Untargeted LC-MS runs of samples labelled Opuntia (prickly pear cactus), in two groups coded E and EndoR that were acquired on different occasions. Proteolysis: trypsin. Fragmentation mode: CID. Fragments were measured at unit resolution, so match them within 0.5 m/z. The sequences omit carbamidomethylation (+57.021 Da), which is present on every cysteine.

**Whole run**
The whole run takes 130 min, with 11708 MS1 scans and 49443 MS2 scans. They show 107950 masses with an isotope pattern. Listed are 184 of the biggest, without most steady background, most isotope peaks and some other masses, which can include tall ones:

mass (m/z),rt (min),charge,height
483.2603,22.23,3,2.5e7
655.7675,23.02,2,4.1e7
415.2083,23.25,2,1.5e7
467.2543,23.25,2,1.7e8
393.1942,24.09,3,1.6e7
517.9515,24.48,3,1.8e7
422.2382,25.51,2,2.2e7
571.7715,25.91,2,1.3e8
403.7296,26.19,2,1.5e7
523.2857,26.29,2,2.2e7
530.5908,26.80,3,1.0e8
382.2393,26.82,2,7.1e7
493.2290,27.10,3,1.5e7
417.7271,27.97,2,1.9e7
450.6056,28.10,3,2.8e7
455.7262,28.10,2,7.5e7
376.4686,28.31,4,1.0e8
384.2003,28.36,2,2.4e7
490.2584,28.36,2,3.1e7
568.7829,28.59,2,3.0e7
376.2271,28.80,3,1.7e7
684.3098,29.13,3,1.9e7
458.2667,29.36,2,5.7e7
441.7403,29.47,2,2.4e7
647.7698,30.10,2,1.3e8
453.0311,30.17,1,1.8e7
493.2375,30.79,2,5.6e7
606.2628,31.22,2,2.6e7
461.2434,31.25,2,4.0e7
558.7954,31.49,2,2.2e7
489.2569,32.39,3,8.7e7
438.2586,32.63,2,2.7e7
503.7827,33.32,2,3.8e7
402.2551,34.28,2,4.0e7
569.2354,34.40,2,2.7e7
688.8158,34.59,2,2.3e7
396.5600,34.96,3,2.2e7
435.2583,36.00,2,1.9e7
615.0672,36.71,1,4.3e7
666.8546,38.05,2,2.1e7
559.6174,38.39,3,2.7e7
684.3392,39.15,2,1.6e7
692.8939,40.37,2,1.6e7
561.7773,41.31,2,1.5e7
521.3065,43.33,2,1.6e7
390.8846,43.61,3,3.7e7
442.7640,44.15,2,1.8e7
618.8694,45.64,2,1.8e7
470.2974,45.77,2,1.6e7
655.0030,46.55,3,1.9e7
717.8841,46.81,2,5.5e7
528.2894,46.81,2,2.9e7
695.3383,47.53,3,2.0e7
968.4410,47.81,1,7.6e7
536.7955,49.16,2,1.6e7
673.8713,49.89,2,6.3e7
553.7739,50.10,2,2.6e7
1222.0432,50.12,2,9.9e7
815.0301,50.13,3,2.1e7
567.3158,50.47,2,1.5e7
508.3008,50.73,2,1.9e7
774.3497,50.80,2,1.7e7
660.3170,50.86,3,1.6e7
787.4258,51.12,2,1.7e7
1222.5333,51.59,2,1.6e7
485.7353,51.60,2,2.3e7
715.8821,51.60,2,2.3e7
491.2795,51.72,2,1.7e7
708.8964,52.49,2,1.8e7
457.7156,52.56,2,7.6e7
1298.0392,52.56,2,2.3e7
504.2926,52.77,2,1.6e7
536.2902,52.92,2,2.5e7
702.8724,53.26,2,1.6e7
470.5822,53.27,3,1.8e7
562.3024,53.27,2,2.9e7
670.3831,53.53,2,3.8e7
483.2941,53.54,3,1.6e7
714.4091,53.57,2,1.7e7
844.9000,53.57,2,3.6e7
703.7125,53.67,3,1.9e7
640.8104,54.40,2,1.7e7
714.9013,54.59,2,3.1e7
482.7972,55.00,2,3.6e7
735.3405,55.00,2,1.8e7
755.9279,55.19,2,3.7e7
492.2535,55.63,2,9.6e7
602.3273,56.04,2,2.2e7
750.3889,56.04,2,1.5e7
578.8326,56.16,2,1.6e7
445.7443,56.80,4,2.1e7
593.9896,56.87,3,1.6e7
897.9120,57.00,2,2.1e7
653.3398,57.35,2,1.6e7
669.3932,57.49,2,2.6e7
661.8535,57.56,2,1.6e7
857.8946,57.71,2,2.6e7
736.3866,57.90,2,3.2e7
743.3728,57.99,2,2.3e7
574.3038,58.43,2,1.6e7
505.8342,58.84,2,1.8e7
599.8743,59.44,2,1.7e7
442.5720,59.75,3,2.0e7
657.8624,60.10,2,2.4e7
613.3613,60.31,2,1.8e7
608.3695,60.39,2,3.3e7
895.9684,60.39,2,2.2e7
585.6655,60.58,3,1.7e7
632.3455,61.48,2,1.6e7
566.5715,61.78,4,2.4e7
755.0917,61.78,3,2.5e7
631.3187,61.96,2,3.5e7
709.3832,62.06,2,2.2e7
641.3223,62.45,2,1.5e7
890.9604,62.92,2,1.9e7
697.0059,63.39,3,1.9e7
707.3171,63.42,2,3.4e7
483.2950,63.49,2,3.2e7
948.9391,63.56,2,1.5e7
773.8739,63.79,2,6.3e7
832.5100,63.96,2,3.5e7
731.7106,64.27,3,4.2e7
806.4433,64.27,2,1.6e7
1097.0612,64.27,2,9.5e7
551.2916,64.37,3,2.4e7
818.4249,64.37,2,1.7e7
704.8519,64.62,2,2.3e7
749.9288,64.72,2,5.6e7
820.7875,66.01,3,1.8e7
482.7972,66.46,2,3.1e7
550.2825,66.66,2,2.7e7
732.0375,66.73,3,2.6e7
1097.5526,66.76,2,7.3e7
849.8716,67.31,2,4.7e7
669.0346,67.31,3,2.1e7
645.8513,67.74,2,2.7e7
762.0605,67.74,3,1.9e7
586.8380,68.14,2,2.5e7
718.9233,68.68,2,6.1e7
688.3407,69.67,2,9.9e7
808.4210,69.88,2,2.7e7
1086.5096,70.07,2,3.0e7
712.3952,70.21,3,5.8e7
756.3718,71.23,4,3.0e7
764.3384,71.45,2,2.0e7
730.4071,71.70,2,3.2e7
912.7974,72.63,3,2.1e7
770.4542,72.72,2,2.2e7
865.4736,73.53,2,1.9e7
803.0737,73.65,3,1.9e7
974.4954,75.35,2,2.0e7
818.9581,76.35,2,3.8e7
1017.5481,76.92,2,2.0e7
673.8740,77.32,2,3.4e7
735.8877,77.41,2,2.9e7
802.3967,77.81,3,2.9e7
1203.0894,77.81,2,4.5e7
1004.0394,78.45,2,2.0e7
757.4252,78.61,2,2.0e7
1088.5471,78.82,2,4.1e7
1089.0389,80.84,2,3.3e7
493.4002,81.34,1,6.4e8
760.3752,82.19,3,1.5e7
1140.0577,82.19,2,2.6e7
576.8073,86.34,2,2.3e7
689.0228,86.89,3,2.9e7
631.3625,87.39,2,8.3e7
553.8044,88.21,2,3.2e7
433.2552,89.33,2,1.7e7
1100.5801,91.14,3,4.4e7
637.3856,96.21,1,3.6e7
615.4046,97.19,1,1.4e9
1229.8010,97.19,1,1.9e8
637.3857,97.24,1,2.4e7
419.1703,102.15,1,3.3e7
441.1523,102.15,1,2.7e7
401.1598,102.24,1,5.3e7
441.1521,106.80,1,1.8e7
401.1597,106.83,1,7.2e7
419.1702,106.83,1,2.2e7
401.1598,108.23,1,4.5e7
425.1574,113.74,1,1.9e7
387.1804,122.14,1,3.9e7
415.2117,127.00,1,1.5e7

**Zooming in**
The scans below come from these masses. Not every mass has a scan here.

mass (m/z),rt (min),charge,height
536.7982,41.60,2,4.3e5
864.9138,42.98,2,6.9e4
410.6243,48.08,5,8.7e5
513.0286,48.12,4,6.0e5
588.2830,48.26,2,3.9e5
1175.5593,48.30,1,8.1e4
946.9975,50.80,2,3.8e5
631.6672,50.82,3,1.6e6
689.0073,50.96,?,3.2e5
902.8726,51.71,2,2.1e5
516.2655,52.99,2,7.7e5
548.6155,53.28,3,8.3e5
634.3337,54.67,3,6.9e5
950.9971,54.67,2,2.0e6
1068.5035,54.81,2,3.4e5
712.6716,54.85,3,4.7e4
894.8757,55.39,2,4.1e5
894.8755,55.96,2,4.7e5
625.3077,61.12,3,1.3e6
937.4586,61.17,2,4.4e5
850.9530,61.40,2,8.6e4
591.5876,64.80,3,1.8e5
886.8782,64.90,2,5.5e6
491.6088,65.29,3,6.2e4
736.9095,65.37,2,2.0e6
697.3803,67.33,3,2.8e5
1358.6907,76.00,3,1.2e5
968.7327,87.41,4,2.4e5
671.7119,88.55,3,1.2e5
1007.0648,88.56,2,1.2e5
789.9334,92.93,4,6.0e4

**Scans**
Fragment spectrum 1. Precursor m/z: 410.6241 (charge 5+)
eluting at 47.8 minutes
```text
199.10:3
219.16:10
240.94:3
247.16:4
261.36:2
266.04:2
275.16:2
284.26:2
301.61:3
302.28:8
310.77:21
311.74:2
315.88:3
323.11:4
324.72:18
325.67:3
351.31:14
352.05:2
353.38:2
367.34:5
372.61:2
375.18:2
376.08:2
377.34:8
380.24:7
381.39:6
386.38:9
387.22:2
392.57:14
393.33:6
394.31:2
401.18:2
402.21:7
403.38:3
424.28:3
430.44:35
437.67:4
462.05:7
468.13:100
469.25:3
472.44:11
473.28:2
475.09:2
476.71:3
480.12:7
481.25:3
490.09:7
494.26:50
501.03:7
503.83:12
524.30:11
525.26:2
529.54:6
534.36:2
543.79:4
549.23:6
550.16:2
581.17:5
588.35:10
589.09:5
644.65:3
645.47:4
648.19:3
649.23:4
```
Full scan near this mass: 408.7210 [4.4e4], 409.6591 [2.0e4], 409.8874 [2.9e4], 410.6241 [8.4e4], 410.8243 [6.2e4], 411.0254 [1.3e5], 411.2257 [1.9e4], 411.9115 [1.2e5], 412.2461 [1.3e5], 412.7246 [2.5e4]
Sequence: YKQEVLLGHLDWSPVHK (0.99)
Ions assigned:
b5++ 324.72
y6++ 377.34
y10+++ 392.57
y11+++ 430.44
y12+++ 468.13
b13+++ 524.30
y10++ 588.35

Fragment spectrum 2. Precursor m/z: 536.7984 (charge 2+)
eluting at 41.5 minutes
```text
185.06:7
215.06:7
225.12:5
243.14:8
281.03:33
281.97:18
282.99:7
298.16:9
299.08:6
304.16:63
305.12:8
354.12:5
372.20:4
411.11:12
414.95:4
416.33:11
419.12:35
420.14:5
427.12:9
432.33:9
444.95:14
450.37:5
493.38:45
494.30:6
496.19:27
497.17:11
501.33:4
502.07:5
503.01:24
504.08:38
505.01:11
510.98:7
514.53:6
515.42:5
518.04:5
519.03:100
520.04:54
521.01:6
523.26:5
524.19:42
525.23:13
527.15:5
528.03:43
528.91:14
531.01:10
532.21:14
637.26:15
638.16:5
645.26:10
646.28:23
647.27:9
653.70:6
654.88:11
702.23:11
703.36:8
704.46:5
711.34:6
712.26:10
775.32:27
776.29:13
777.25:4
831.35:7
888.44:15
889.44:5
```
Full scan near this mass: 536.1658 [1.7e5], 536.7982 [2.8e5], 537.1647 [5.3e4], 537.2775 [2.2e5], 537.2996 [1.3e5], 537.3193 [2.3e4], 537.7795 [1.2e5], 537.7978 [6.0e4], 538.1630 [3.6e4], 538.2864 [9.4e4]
Sequence: SPLEDVTLAK (0.98)
Ions assigned:
b2+ 185.06
b3+ 298.16
b4+ 427.12
y4+ 432.33
y8++ 444.95
y9++ 493.38
b5-H2O+ 524.19
b5-H2O+ iso1 525.23
precursor-H2O++ 528.03
y6+ 646.28
y6+ iso1 647.27
y7+ 775.32
y7+ iso1 776.29
y8+ 888.44
y8+ iso1 889.44

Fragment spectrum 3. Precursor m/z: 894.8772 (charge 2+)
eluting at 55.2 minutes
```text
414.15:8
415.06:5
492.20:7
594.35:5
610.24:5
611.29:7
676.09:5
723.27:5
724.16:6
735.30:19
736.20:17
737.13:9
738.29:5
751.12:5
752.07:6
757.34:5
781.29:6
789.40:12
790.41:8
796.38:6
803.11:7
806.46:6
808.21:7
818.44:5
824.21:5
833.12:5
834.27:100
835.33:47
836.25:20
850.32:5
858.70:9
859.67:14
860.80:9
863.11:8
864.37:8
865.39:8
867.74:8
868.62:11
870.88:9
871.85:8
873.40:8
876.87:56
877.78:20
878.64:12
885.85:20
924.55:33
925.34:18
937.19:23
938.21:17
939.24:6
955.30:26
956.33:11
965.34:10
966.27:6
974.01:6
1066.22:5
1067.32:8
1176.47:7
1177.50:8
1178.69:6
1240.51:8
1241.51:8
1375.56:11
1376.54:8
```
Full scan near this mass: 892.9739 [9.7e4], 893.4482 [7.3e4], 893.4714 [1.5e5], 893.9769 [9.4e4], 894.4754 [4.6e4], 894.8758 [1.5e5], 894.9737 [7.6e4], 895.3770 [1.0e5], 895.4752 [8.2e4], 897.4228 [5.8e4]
Sequence: LFEDAM[+15.9949]TMPGGMGEMR (0.90)
Ions assigned:
y4+ 492.20
b6+ 723.27
a7+ 796.38
b7-H2O+ 806.46
b7+ 824.21
y8+ 834.27
y8+ iso1 835.33
precursor-H2O++ 885.85
b8-H2O+ 937.19
b8-H2O+ iso1 938.21
b8+ 955.30
b8+ iso1 956.33
y9+ 965.34
y9+ iso1 966.27

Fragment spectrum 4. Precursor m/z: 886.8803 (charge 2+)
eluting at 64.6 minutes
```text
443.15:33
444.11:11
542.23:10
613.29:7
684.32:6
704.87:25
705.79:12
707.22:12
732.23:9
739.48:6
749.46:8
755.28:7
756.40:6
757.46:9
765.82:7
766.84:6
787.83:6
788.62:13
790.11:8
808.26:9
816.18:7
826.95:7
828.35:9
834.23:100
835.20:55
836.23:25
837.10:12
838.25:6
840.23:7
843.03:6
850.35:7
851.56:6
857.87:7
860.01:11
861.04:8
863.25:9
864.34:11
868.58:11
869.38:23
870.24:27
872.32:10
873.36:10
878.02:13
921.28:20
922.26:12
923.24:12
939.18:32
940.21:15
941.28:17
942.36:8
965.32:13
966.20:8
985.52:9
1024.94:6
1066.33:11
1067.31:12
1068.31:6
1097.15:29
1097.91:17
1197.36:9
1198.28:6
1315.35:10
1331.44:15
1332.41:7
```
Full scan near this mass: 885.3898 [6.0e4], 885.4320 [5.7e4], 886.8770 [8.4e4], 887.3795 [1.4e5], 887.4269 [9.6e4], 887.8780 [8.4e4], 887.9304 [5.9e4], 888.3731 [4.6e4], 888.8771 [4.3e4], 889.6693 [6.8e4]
Compared with scan 3, this peptide measures about 15.99 Da lighter. Shared peaks include that scan's y8+ and y9+. Moved by the same mass: that scan's b6+ to 707.22, b7+ to 808.26, b8+ to 939.18.
Sequence: LFEDAMTMPGGMGEMR (0.90)
Ions assigned:
b6+ 707.22
b7+ 808.26
y8-H2O+ 816.18
y8+ 834.23
y8+ iso1 835.20
precursor-H2O++ 878.02
b8-H2O+ 921.28
b8-H2O+ iso1 922.26
b8+ 939.18
b8+ iso1 940.21
y9+ 965.32
y9+ iso1 966.20
y10+ 1066.33
y11+ 1197.36
y11+ iso1 1198.28

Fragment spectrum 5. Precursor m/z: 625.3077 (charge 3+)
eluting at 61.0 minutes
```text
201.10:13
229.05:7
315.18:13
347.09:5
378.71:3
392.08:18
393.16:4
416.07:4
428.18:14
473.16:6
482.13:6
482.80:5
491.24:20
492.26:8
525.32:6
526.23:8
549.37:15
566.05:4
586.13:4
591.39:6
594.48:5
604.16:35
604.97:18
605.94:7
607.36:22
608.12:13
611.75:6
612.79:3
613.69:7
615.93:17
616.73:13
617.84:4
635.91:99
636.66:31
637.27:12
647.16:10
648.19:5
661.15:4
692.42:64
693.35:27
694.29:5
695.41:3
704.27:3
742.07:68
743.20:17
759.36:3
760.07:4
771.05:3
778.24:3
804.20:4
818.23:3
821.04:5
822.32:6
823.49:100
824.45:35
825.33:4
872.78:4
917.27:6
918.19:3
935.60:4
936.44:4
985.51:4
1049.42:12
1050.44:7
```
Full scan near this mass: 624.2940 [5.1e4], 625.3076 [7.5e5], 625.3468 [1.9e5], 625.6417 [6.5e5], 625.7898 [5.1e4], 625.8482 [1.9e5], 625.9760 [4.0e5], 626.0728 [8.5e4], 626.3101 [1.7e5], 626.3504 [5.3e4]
Sequence: DLYVLGYSDTFN[+0.9840]GRPR (0.85)
Ions assigned:
a2+ 201.10
b2+ 229.05
b3+ 392.08
b3+ iso1 393.16
y3+ 428.18
y8++ 482.13
b4+ 491.24
b4+ iso1 492.26
y14+++ 549.37
b5+ 604.16
b5+ iso1 604.97
y10++ 607.36
y11++ 635.91
b6+ 661.15
y12++ 692.42
y13++ 742.07
y14++ 823.49

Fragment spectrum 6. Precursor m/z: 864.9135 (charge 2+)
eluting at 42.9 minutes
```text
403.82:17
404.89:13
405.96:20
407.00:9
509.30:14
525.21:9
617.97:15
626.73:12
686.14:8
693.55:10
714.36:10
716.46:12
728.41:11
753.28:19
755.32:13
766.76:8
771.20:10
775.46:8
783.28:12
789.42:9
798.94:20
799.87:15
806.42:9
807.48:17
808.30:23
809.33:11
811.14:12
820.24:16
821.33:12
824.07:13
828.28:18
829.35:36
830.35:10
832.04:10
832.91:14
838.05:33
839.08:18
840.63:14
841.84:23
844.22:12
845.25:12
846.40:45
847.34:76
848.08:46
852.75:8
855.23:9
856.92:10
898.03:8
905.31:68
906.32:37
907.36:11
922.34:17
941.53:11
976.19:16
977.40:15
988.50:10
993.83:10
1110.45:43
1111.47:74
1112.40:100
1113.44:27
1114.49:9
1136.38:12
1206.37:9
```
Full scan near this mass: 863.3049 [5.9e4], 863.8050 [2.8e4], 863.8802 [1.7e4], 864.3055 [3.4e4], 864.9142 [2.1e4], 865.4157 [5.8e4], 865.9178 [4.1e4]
Sequence: LPALQDDAPPSDNYGR (0.90)
Ions assigned:
y4+ 509.30
b7+ 753.28
y7+ 808.30
y7+ iso1 809.33
y8+ 905.31
y8+ iso1 906.32
y9+ 976.19
y11+ 1206.37

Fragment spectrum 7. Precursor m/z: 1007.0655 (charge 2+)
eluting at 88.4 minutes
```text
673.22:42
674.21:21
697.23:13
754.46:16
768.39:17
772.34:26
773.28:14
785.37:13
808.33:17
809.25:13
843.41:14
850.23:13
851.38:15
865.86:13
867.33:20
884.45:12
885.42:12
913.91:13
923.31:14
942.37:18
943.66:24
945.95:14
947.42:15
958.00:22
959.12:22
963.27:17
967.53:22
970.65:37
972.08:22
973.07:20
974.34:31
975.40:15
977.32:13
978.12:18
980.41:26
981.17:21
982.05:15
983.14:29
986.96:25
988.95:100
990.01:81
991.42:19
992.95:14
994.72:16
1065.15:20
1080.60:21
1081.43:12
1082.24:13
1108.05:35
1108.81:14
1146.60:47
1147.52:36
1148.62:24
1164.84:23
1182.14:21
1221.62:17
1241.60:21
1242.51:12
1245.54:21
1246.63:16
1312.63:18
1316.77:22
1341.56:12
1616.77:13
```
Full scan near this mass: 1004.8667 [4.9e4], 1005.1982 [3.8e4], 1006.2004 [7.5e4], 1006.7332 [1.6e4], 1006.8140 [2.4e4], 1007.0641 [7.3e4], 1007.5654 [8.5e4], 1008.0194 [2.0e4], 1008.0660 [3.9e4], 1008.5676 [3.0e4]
Sequence: AVLNPMAAVFGGIVGQEVIK (0.90)
Ions assigned:
y6+ 673.22
y6+ iso1 674.21
b7+ 697.23
b8+ 768.39
y7+ 772.34
y7+ iso1 773.28
y16++ 808.33
b9-NH3+ 850.23
b9+ 867.33
y8+ 885.42
y9+ 942.37
y11+ 1146.60
y11+ iso1 1147.52
b13+ 1241.60
b13+ iso1 1242.51
y12+ 1245.54
y12+ iso1 1246.63
y13+ 1316.77

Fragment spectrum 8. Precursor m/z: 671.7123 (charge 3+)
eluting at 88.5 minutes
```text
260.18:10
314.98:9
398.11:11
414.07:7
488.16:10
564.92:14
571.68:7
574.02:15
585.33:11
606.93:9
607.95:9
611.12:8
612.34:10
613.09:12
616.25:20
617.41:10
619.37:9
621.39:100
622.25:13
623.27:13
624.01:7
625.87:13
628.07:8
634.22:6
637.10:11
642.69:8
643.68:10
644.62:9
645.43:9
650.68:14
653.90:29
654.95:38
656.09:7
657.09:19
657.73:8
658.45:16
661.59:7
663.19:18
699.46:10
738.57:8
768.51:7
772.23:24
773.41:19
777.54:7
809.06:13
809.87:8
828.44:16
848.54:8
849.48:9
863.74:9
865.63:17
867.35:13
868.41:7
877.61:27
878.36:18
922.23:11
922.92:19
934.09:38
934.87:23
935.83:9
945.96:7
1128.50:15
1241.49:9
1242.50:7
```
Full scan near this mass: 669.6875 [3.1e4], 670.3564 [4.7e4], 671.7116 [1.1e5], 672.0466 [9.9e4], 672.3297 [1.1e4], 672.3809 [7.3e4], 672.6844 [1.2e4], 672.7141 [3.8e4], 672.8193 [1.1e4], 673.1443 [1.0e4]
Same neutral mass as scan 7, in a different charge state and at about the same time. Shared peaks include scan 7's b9+, b13+ and y7+.
Sequence: AVLNPMAAVFGGIVGQEVIK (0.99)
Ions assigned:
y2+ 260.18
b4+ 398.11
y4+ 488.16
b12++ or y11-H2O++ 564.92
y11++ 574.02
b13-H2O++ 612.34
y5+ 616.25
y5+ iso1 617.41
b13++ 621.39
y12++ 623.27
b15++ 699.46
y7+ 772.23
y17++ 865.63
b9+ 867.35
b18++ 877.61
y18++ 922.23
b19++ 934.09
b12+ 1128.50
b13+ 1241.49
b13+ iso1 1242.50

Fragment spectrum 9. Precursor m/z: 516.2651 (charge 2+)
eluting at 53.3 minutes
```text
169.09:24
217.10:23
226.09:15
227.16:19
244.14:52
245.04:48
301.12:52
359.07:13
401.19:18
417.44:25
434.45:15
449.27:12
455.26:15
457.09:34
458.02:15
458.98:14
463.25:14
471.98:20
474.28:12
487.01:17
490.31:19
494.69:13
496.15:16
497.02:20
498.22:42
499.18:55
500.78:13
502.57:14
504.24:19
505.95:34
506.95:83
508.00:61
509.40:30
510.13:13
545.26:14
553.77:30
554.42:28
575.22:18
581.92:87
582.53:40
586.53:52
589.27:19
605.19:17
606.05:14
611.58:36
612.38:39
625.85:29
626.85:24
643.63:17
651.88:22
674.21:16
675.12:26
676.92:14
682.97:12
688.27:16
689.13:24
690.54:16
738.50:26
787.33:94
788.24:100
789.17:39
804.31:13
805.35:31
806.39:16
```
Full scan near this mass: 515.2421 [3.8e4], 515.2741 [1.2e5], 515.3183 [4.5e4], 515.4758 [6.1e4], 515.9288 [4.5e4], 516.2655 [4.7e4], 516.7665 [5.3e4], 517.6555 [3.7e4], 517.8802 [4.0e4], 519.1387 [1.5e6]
Sequence: IMLEWDPK (0.95)
Ions assigned:
a2+ 217.10
y2-H2O+ 226.09
b2-H2O+ or y2-NH3+ 227.16
y2+ 244.14
y3+ 359.07
b4+ 487.01
precursor-H2O++ 506.95
y4+ 545.26
y5+ 674.21
y6+ 787.33
b6+ 788.24
b6+ iso1 789.17

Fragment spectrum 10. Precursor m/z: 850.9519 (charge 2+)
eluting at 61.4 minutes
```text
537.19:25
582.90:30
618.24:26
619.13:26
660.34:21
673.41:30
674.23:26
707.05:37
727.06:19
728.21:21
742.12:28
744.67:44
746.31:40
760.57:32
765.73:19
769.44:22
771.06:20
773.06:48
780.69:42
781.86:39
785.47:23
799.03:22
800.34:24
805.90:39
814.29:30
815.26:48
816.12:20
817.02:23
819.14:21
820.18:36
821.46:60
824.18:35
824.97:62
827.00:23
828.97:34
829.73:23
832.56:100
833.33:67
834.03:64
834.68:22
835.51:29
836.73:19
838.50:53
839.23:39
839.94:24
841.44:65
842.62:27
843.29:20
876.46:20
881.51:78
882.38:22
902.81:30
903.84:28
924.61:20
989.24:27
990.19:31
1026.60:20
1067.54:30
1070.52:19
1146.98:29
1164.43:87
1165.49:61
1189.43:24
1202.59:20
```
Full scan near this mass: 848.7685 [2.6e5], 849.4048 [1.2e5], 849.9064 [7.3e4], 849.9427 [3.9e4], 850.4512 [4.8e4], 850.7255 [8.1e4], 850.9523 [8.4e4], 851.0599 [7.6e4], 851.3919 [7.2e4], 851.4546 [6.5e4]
Sequence: not identified

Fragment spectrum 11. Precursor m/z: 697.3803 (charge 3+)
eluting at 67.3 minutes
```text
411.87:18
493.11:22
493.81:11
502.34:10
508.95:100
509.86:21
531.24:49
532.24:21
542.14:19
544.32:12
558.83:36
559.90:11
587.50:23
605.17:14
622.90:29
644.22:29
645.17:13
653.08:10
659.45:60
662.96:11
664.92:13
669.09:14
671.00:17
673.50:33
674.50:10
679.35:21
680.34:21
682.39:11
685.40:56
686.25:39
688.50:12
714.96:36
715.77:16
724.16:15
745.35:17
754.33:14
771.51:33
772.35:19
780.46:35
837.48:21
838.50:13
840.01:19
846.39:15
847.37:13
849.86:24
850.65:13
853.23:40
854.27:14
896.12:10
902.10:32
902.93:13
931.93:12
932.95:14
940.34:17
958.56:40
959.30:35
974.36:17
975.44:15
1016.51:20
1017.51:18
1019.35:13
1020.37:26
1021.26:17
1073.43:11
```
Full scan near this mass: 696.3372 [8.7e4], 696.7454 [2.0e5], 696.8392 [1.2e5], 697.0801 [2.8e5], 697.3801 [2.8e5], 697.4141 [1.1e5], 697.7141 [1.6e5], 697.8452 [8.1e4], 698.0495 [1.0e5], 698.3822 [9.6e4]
Sequence: DRPFVTSSIIGATTLDQLR (0.99)
Ions assigned:
b9++ 502.34
y4+ 531.24
y4+ iso1 532.24
y10++ 544.32
b10++ 558.83
b11++ 587.50
b12++ 622.90
y5+ or y12++ 644.22
y18+++ 659.45
b13++ 673.50
b14-H2O++ 714.96
b14++ 724.16
y6+ 745.35
b15-H2O++ 771.51
b15++ 780.46
y7+ 846.39
b17++ 902.10
b18++ 958.56

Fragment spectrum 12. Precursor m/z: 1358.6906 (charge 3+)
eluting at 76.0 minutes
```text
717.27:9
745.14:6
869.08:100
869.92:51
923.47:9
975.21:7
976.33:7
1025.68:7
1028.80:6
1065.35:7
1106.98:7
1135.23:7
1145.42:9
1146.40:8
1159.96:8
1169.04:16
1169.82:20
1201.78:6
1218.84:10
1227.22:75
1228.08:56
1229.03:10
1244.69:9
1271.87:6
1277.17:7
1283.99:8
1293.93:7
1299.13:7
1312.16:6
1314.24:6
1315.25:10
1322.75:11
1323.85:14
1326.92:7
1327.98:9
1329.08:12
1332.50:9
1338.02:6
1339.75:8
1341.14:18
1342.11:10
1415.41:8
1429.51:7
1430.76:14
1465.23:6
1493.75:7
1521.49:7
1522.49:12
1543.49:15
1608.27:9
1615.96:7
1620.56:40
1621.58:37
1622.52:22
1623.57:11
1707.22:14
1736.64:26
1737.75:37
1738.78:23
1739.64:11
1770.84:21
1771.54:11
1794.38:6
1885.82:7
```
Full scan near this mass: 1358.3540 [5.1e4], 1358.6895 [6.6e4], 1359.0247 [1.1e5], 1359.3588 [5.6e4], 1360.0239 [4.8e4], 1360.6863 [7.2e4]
Sequence: TLFGNEPTKPDYSAVPSAVFSQPPIGQVGLTEEQAIER at M+1 (0.75); alternatively TLFGNEPTKPDYSAVPSAVFSQPPIGQ[+0.9840]VGLTEEQAIER (0.10)
The 1 Da shift has two readings: isotope or deamidation.
Ions assigned, assuming the first:
y16++ 869.08
y21++ 1135.23
y10+ 1145.42
y10+ iso1 1146.40
b22++ 1169.04
y23++ 1227.22
y11+ 1244.69
y25++ 1312.16
b25++ 1322.75
b27++ 1415.41
y29++ 1543.49
b15+ 1620.56
b15+ iso1 1621.58
y33++ 1770.84
b36++ 1885.82

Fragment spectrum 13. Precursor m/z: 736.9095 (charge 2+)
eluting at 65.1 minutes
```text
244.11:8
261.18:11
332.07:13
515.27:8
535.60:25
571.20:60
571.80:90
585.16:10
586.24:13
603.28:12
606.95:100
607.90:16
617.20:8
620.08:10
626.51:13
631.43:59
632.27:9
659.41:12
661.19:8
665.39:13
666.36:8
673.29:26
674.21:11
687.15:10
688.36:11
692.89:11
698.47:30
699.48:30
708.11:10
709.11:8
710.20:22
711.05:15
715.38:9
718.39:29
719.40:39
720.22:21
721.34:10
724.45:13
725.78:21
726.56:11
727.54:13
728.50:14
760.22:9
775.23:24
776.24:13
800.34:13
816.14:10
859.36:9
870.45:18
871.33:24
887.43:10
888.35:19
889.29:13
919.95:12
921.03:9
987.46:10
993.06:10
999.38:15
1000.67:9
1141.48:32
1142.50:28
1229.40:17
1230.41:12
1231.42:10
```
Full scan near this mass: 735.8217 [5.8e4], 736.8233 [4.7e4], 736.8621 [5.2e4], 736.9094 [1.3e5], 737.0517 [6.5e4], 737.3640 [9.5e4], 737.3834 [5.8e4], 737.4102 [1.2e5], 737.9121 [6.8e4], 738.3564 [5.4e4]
Sequence: LFAPEEISAQVLR (0.99)
Ions assigned:
b2+ 261.18
b3+ 332.07
y4+ 515.27
y10++ 571.80
y5+ 586.24
y11++ 606.95
y6+ 673.29
y6+ iso1 674.21
b6+ 687.15
b7+ 800.34
b8+ 887.43
y10+ 1141.48
y10+ iso1 1142.50

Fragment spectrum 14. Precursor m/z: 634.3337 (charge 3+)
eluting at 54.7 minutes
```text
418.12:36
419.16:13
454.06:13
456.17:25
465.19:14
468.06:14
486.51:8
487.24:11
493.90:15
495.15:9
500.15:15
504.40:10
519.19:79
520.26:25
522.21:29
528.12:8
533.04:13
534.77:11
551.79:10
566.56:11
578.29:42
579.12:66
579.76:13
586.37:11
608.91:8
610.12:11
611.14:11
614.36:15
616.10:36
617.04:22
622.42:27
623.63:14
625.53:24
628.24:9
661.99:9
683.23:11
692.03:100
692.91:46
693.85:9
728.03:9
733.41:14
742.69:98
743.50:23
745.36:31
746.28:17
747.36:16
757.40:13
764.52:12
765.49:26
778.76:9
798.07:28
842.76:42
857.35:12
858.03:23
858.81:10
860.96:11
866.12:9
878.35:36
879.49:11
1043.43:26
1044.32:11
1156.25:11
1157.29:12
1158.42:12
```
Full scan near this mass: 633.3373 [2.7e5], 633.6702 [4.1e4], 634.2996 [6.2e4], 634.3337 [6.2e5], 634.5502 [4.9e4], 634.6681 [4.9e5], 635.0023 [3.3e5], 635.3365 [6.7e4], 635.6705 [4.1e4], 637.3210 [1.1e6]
Sequence: VAEAEEQTAGGLLLTEAAK (0.99)
Ions assigned:
y4+ 418.12
y4+ iso1 419.16
b9++ 465.19
b10++ 493.90
b5+ 500.15
y5+ 519.19
y5+ iso1 520.26
y11++ or b11++ 522.21
b12++ 579.12
b14++ 692.03
b15++ 742.69
y7+ 745.36
y7+ iso1 746.28
b17++ 842.76
y17++ 866.12
b18++ 878.35
y11+ or b11+ 1043.43

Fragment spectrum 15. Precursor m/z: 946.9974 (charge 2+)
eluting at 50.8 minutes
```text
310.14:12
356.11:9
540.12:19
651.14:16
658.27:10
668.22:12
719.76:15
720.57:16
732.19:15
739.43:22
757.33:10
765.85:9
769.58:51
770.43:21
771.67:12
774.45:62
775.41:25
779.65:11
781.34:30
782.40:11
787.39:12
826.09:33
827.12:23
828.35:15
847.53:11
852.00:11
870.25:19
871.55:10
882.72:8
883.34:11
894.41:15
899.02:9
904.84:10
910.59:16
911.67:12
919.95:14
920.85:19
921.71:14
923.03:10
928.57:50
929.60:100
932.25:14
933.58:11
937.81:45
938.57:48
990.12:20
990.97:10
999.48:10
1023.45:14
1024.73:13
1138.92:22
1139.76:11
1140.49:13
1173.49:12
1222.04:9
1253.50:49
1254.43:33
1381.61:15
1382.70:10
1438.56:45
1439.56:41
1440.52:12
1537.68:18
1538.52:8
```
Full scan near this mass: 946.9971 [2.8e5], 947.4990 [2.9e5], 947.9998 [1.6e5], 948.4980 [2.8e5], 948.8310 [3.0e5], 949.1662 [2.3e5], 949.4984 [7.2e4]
Sequence: ELIVGKDDELLQTEYK (0.99)
Ions assigned:
y2+ 310.14
b3+ 356.11
y4+ 540.12
y5-NH3+ 651.14
y5+ 668.22
y12++ 719.76
y13++ 769.58
y6+ 781.34
y6+ iso1 782.40
y14++ 826.09
b8+ 870.25
y15++ 882.72
y7+ 894.41
precursor-H2O++ 937.81
b9+ 999.48
y8+ 1023.45
y10+ 1253.50
y10+ iso1 1254.43
y11+ 1381.61
y11+ iso1 1382.70
y12+ 1438.56
y12+ iso1 1439.56
y13+ 1537.68
y13+ iso1 1538.52

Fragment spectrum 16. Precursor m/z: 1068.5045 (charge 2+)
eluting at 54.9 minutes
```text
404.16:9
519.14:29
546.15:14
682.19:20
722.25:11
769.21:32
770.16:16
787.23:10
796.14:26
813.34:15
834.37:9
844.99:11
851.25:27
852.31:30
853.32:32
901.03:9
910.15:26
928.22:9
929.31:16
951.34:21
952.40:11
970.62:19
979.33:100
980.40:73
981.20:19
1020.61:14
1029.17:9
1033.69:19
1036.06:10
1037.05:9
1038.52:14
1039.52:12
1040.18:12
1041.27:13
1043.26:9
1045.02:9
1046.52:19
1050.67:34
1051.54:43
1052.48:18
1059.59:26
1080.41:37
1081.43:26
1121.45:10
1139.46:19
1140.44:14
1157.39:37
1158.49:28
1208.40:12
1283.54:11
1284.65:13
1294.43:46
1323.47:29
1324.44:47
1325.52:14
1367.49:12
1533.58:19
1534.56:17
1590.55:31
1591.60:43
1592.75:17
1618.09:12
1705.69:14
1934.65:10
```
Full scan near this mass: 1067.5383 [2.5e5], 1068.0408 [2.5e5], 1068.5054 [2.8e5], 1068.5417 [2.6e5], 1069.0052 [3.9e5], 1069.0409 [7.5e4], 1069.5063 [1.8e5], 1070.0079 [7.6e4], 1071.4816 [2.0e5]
Sequence: STEIDGPIDQTPLSYDAEGK (0.99)
Ions assigned:
y4+ 404.16
y5+ 519.14
b5+ 546.15
y6+ or b7-H2O+ 682.19
y7+ 769.21
y7+ iso1 770.16
b8+ 813.34
y16++ 853.32
y17++ or b9-H2O+ 910.15
b9+ 928.22
y9+ 979.33
y9+ iso1 980.40
precursor-H2O++ 1059.59
y10+ 1080.41
y10+ iso1 1081.43
b11-H2O+ 1139.46
b11+ 1157.39
b11+ iso1 1158.49
y11+ 1208.40
y12+ 1323.47
b13+ 1367.49
y14+ 1533.58
y14+ iso1 1534.56
y15+ 1590.55
y16+ 1705.69

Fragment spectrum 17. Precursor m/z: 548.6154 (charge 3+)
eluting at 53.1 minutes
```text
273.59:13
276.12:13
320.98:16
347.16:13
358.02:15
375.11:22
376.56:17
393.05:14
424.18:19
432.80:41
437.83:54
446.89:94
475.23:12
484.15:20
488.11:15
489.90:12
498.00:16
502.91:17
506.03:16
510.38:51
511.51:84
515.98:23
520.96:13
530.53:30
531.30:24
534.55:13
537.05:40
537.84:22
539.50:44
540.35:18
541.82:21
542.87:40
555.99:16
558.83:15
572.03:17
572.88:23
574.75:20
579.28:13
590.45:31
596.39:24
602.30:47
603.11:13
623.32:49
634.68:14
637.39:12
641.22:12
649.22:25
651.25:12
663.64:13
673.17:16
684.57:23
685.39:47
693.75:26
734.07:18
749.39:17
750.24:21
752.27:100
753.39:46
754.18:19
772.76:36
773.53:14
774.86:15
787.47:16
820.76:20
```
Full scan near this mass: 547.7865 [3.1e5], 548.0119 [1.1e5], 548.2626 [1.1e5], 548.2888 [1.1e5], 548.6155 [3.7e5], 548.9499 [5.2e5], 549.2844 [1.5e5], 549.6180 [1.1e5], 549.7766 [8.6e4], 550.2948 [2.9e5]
Sequence: FKFPEGSVELYAEK (0.99)
Ions assigned:
y2+ or b2+ 276.12
y3+ 347.16
b8++ 446.89
y4+ 510.38
b9++ 511.51
precursor-H2O+++ 542.87
y5+ 623.32
b5+ or b11++ 649.22
y6+ 752.27
y6+ iso1 753.39

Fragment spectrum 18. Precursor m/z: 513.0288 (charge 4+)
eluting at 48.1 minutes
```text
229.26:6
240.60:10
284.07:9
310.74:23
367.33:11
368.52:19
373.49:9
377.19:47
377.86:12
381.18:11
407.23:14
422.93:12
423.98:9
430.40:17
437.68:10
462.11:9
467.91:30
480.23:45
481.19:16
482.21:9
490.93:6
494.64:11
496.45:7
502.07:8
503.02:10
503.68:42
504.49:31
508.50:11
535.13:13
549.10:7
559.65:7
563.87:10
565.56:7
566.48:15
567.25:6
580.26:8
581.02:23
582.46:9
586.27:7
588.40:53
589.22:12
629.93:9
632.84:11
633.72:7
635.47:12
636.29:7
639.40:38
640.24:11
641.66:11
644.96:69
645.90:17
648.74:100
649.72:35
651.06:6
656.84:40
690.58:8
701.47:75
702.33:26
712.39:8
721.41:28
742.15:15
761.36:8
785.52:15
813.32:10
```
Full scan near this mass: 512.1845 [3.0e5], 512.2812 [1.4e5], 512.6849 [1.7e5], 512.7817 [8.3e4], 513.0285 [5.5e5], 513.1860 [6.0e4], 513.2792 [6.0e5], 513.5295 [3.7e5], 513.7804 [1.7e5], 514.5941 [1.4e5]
Sequence: YKQEVLLGHLDWSPVHK (0.99)
Ions assigned:
y2+ 284.07
y6++ 377.19
b6++ 381.18
y4+ 480.23
y4+ iso1 481.19
b9++ 535.13
y9++ 559.65
y10++ 588.40
y11++ 644.96
b11++ 648.74
y12++ 701.47
b12++ or y13-H2O++ 742.15
b6+ 761.36
b13++ 785.52

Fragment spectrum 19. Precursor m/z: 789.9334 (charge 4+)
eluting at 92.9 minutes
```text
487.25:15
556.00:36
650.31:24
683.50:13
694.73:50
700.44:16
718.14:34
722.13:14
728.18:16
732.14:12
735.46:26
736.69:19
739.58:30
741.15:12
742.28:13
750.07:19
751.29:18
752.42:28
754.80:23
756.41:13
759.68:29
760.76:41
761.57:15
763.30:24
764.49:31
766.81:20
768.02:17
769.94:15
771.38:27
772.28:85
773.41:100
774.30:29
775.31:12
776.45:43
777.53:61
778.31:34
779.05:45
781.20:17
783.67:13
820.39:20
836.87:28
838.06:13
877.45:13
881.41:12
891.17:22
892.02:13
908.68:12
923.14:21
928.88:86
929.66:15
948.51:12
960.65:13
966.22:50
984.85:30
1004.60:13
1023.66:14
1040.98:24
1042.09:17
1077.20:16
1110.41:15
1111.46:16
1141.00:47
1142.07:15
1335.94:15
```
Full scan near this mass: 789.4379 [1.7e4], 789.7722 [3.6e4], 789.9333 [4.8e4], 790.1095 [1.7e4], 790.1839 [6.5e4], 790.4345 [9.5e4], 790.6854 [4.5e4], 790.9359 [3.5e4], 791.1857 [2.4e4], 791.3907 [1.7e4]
Sequence: KKFETLSYLPELSETSLLAEVQYLLNK (0.90)
Ions assigned:
y4+ 487.25
b9++ or b14+++ 556.00
y5+ 650.31
b19+++ 718.14
y7+ 877.45
b24+++ 928.88
b25+++ 966.22
b20++ 1141.00
b23++ 1335.94

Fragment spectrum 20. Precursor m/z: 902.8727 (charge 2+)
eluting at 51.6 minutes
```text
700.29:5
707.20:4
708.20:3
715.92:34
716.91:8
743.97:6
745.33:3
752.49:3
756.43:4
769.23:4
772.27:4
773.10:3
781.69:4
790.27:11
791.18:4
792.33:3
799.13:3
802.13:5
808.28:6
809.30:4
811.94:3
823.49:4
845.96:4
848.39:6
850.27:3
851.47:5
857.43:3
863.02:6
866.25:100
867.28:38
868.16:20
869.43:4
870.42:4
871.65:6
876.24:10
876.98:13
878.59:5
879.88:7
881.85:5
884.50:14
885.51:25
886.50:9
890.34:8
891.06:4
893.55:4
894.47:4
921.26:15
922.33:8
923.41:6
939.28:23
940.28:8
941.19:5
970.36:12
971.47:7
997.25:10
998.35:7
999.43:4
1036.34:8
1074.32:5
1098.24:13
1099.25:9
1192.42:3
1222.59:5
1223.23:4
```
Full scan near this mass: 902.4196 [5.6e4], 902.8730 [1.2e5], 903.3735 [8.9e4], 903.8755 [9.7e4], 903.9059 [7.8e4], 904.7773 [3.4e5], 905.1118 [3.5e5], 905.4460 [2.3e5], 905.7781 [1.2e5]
Against scan 4, the neutral mass is about 31.98 Da heavier. The peaks in common include scan 4's b6+, b7+ and b8+. Moved by the same mass: scan 4's y8+ to 866.25, y9+ to 997.25, y10+ to 1098.24.
Sequence: LFEDAMTMPGGM[+15.9949]GEM[+15.9949]R (0.90)
Ions assigned:
b6+ 707.20
y7+ 769.23
b7-H2O+ 790.27
b7-H2O+ iso1 791.18
b7+ 808.28
b7+ iso1 809.30
y8+ 866.25
y8+ iso1 867.28
b8-H2O+ 921.26
b8-H2O+ iso1 922.33
b8+ 939.28
b8+ iso1 940.28
y9+ 997.25
y9+ iso1 998.35
b9+ 1036.34
y10+ 1098.24
y10+ iso1 1099.25

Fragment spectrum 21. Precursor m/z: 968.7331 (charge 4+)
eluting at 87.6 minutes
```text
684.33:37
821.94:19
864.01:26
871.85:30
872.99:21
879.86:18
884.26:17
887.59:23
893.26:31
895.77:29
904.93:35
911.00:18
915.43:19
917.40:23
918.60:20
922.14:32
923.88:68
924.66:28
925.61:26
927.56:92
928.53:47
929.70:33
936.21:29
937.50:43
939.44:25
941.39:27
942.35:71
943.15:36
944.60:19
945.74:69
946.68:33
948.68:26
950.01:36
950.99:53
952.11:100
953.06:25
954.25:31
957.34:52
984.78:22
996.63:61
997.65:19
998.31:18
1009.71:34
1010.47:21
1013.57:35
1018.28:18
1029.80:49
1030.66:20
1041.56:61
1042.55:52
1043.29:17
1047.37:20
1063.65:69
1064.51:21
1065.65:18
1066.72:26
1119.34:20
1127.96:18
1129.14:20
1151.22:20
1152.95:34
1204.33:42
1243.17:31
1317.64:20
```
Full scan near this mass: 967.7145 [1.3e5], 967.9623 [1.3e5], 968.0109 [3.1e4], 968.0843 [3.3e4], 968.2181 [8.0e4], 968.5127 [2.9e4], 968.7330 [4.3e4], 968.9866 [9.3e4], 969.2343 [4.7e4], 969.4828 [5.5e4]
Sequence: RIEMYSPQFYAACTAGGILSCGLTHMAVTPLDLVK at M+1 (0.80)
Ions assigned:
y6+ 684.33
b16++ 923.88
y18++ 984.78
b27+++ 996.63
b28+++ 1029.80
y20++ 1041.56
y24++ 1243.17

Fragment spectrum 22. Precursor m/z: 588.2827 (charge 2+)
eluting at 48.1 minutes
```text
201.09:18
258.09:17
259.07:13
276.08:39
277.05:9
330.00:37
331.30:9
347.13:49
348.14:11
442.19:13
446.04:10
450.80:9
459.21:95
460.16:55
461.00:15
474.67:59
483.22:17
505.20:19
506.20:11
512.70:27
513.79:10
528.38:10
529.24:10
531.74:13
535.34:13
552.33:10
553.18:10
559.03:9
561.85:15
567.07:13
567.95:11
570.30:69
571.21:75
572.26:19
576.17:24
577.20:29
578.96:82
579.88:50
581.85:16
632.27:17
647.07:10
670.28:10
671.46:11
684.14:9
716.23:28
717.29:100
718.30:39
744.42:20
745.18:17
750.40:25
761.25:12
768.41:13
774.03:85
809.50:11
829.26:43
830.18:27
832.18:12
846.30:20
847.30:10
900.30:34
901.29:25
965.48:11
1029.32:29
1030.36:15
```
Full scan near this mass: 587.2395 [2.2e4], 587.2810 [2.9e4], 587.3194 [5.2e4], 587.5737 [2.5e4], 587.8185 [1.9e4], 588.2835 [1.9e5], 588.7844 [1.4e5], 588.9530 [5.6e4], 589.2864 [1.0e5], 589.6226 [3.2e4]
Sequence: [-17.0265]-QFAEEQLAEK (0.99)
Ions assigned:
y2-H2O+ 258.09
y2+ 276.08
b3+ 330.00
y3+ 347.13
y4-H2O+ or b4-NH3+ 442.19
y8++ or b4+ 459.21
precursor-H2O++ 578.96
b6+ 716.23
y6+ 717.29
y6+ iso1 718.30
b7+ 829.26
b7+ iso1 830.18
y7+ 846.30
y7+ iso1 847.30
b8+ 900.30
b8+ iso1 901.29
b9+ 1029.32
b9+ iso1 1030.36

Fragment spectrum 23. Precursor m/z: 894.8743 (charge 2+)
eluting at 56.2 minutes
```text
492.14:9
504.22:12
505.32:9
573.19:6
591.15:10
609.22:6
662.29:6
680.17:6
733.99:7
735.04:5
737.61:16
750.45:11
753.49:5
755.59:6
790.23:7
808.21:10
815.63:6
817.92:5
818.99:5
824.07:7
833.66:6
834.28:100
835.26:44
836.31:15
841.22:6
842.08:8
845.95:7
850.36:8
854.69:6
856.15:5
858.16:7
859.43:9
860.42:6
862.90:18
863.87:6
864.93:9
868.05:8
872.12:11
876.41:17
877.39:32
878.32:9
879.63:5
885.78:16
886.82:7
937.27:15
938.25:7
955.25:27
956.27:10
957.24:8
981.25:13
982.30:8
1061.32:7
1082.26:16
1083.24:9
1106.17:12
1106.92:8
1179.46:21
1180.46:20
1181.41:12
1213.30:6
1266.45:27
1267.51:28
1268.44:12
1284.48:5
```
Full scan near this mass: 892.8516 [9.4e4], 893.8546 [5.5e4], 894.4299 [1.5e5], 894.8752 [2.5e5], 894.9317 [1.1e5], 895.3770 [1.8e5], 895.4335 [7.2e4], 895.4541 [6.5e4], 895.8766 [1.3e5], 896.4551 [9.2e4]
Same precursor as scan 3. A modification may sit on another residue here, which would move the fragments between the two sites. The peaks in common include that scan's b8+, y4+ and y8+.
Sequence: LFEDAMTM[+15.9949]PGGMGEMR (0.99)
Ions assigned:
y4+ 492.14
y6+ 680.17
b7-H2O+ 790.23
b7+ 808.21
y8+ 834.28
y8+ iso1 835.26
precursor-H2O++ 885.78
b8-H2O+ 937.27
b8+ 955.25
b8+ iso1 956.27
y9+ 981.25
y9+ iso1 982.30
y10+ 1082.26
y10+ iso1 1083.24
y11+ 1213.30
y12+ 1284.48

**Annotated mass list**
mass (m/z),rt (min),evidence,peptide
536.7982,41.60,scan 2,SPLEDVTLAK
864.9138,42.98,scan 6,LPALQDDAPPSDNYGR
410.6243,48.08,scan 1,YKQEVLLGHLDWSPVHK
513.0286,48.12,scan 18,YKQEVLLGHLDWSPVHK
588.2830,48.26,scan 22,[-17.0265]-QFAEEQLAEK
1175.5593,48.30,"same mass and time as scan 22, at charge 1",[-17.0265]-QFAEEQLAEK
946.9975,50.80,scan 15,ELIVGKDDELLQTEYK
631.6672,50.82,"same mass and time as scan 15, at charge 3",ELIVGKDDELLQTEYK
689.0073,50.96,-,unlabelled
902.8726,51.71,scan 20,LFEDAMTMPGGM[+15.9949]GEM[+15.9949]R
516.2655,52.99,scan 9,IMLEWDPK
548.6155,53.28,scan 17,FKFPEGSVELYAEK
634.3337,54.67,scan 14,VAEAEEQTAGGLLLTEAAK
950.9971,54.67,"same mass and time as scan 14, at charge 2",VAEAEEQTAGGLLLTEAAK
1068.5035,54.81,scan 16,STEIDGPIDQTPLSYDAEGK
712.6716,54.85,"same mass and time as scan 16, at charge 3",STEIDGPIDQTPLSYDAEGK
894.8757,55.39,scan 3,LFEDAM[+15.9949]TMPGGMGEMR
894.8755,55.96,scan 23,LFEDAMTM[+15.9949]PGGMGEMR
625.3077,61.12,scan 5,DLYVLGYSDTFN[+0.9840]GRPR
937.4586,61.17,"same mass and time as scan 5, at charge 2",DLYVLGYSDTFN[+0.9840]GRPR
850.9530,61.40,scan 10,unlabelled
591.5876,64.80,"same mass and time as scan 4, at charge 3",LFEDAMTMPGGMGEMR
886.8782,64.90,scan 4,LFEDAMTMPGGMGEMR
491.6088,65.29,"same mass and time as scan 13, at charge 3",LFAPEEISAQVLR
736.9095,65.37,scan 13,LFAPEEISAQVLR
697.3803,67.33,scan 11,DRPFVTSSIIGATTLDQLR
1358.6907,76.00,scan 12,TLFGNEPTKPDYSAVPSAVFSQPPIGQVGLTEEQAIER at M+1 (uncertain)
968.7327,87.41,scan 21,RIEMYSPQFYAACTAGGILSCGLTHMAVTPLDLVK at M+1 (uncertain)
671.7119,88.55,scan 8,AVLNPMAAVFGGIVGQEVIK
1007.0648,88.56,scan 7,AVLNPMAAVFGGIVGQEVIK
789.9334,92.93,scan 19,KKFETLSYLPELSETSLLAEVQYLLNK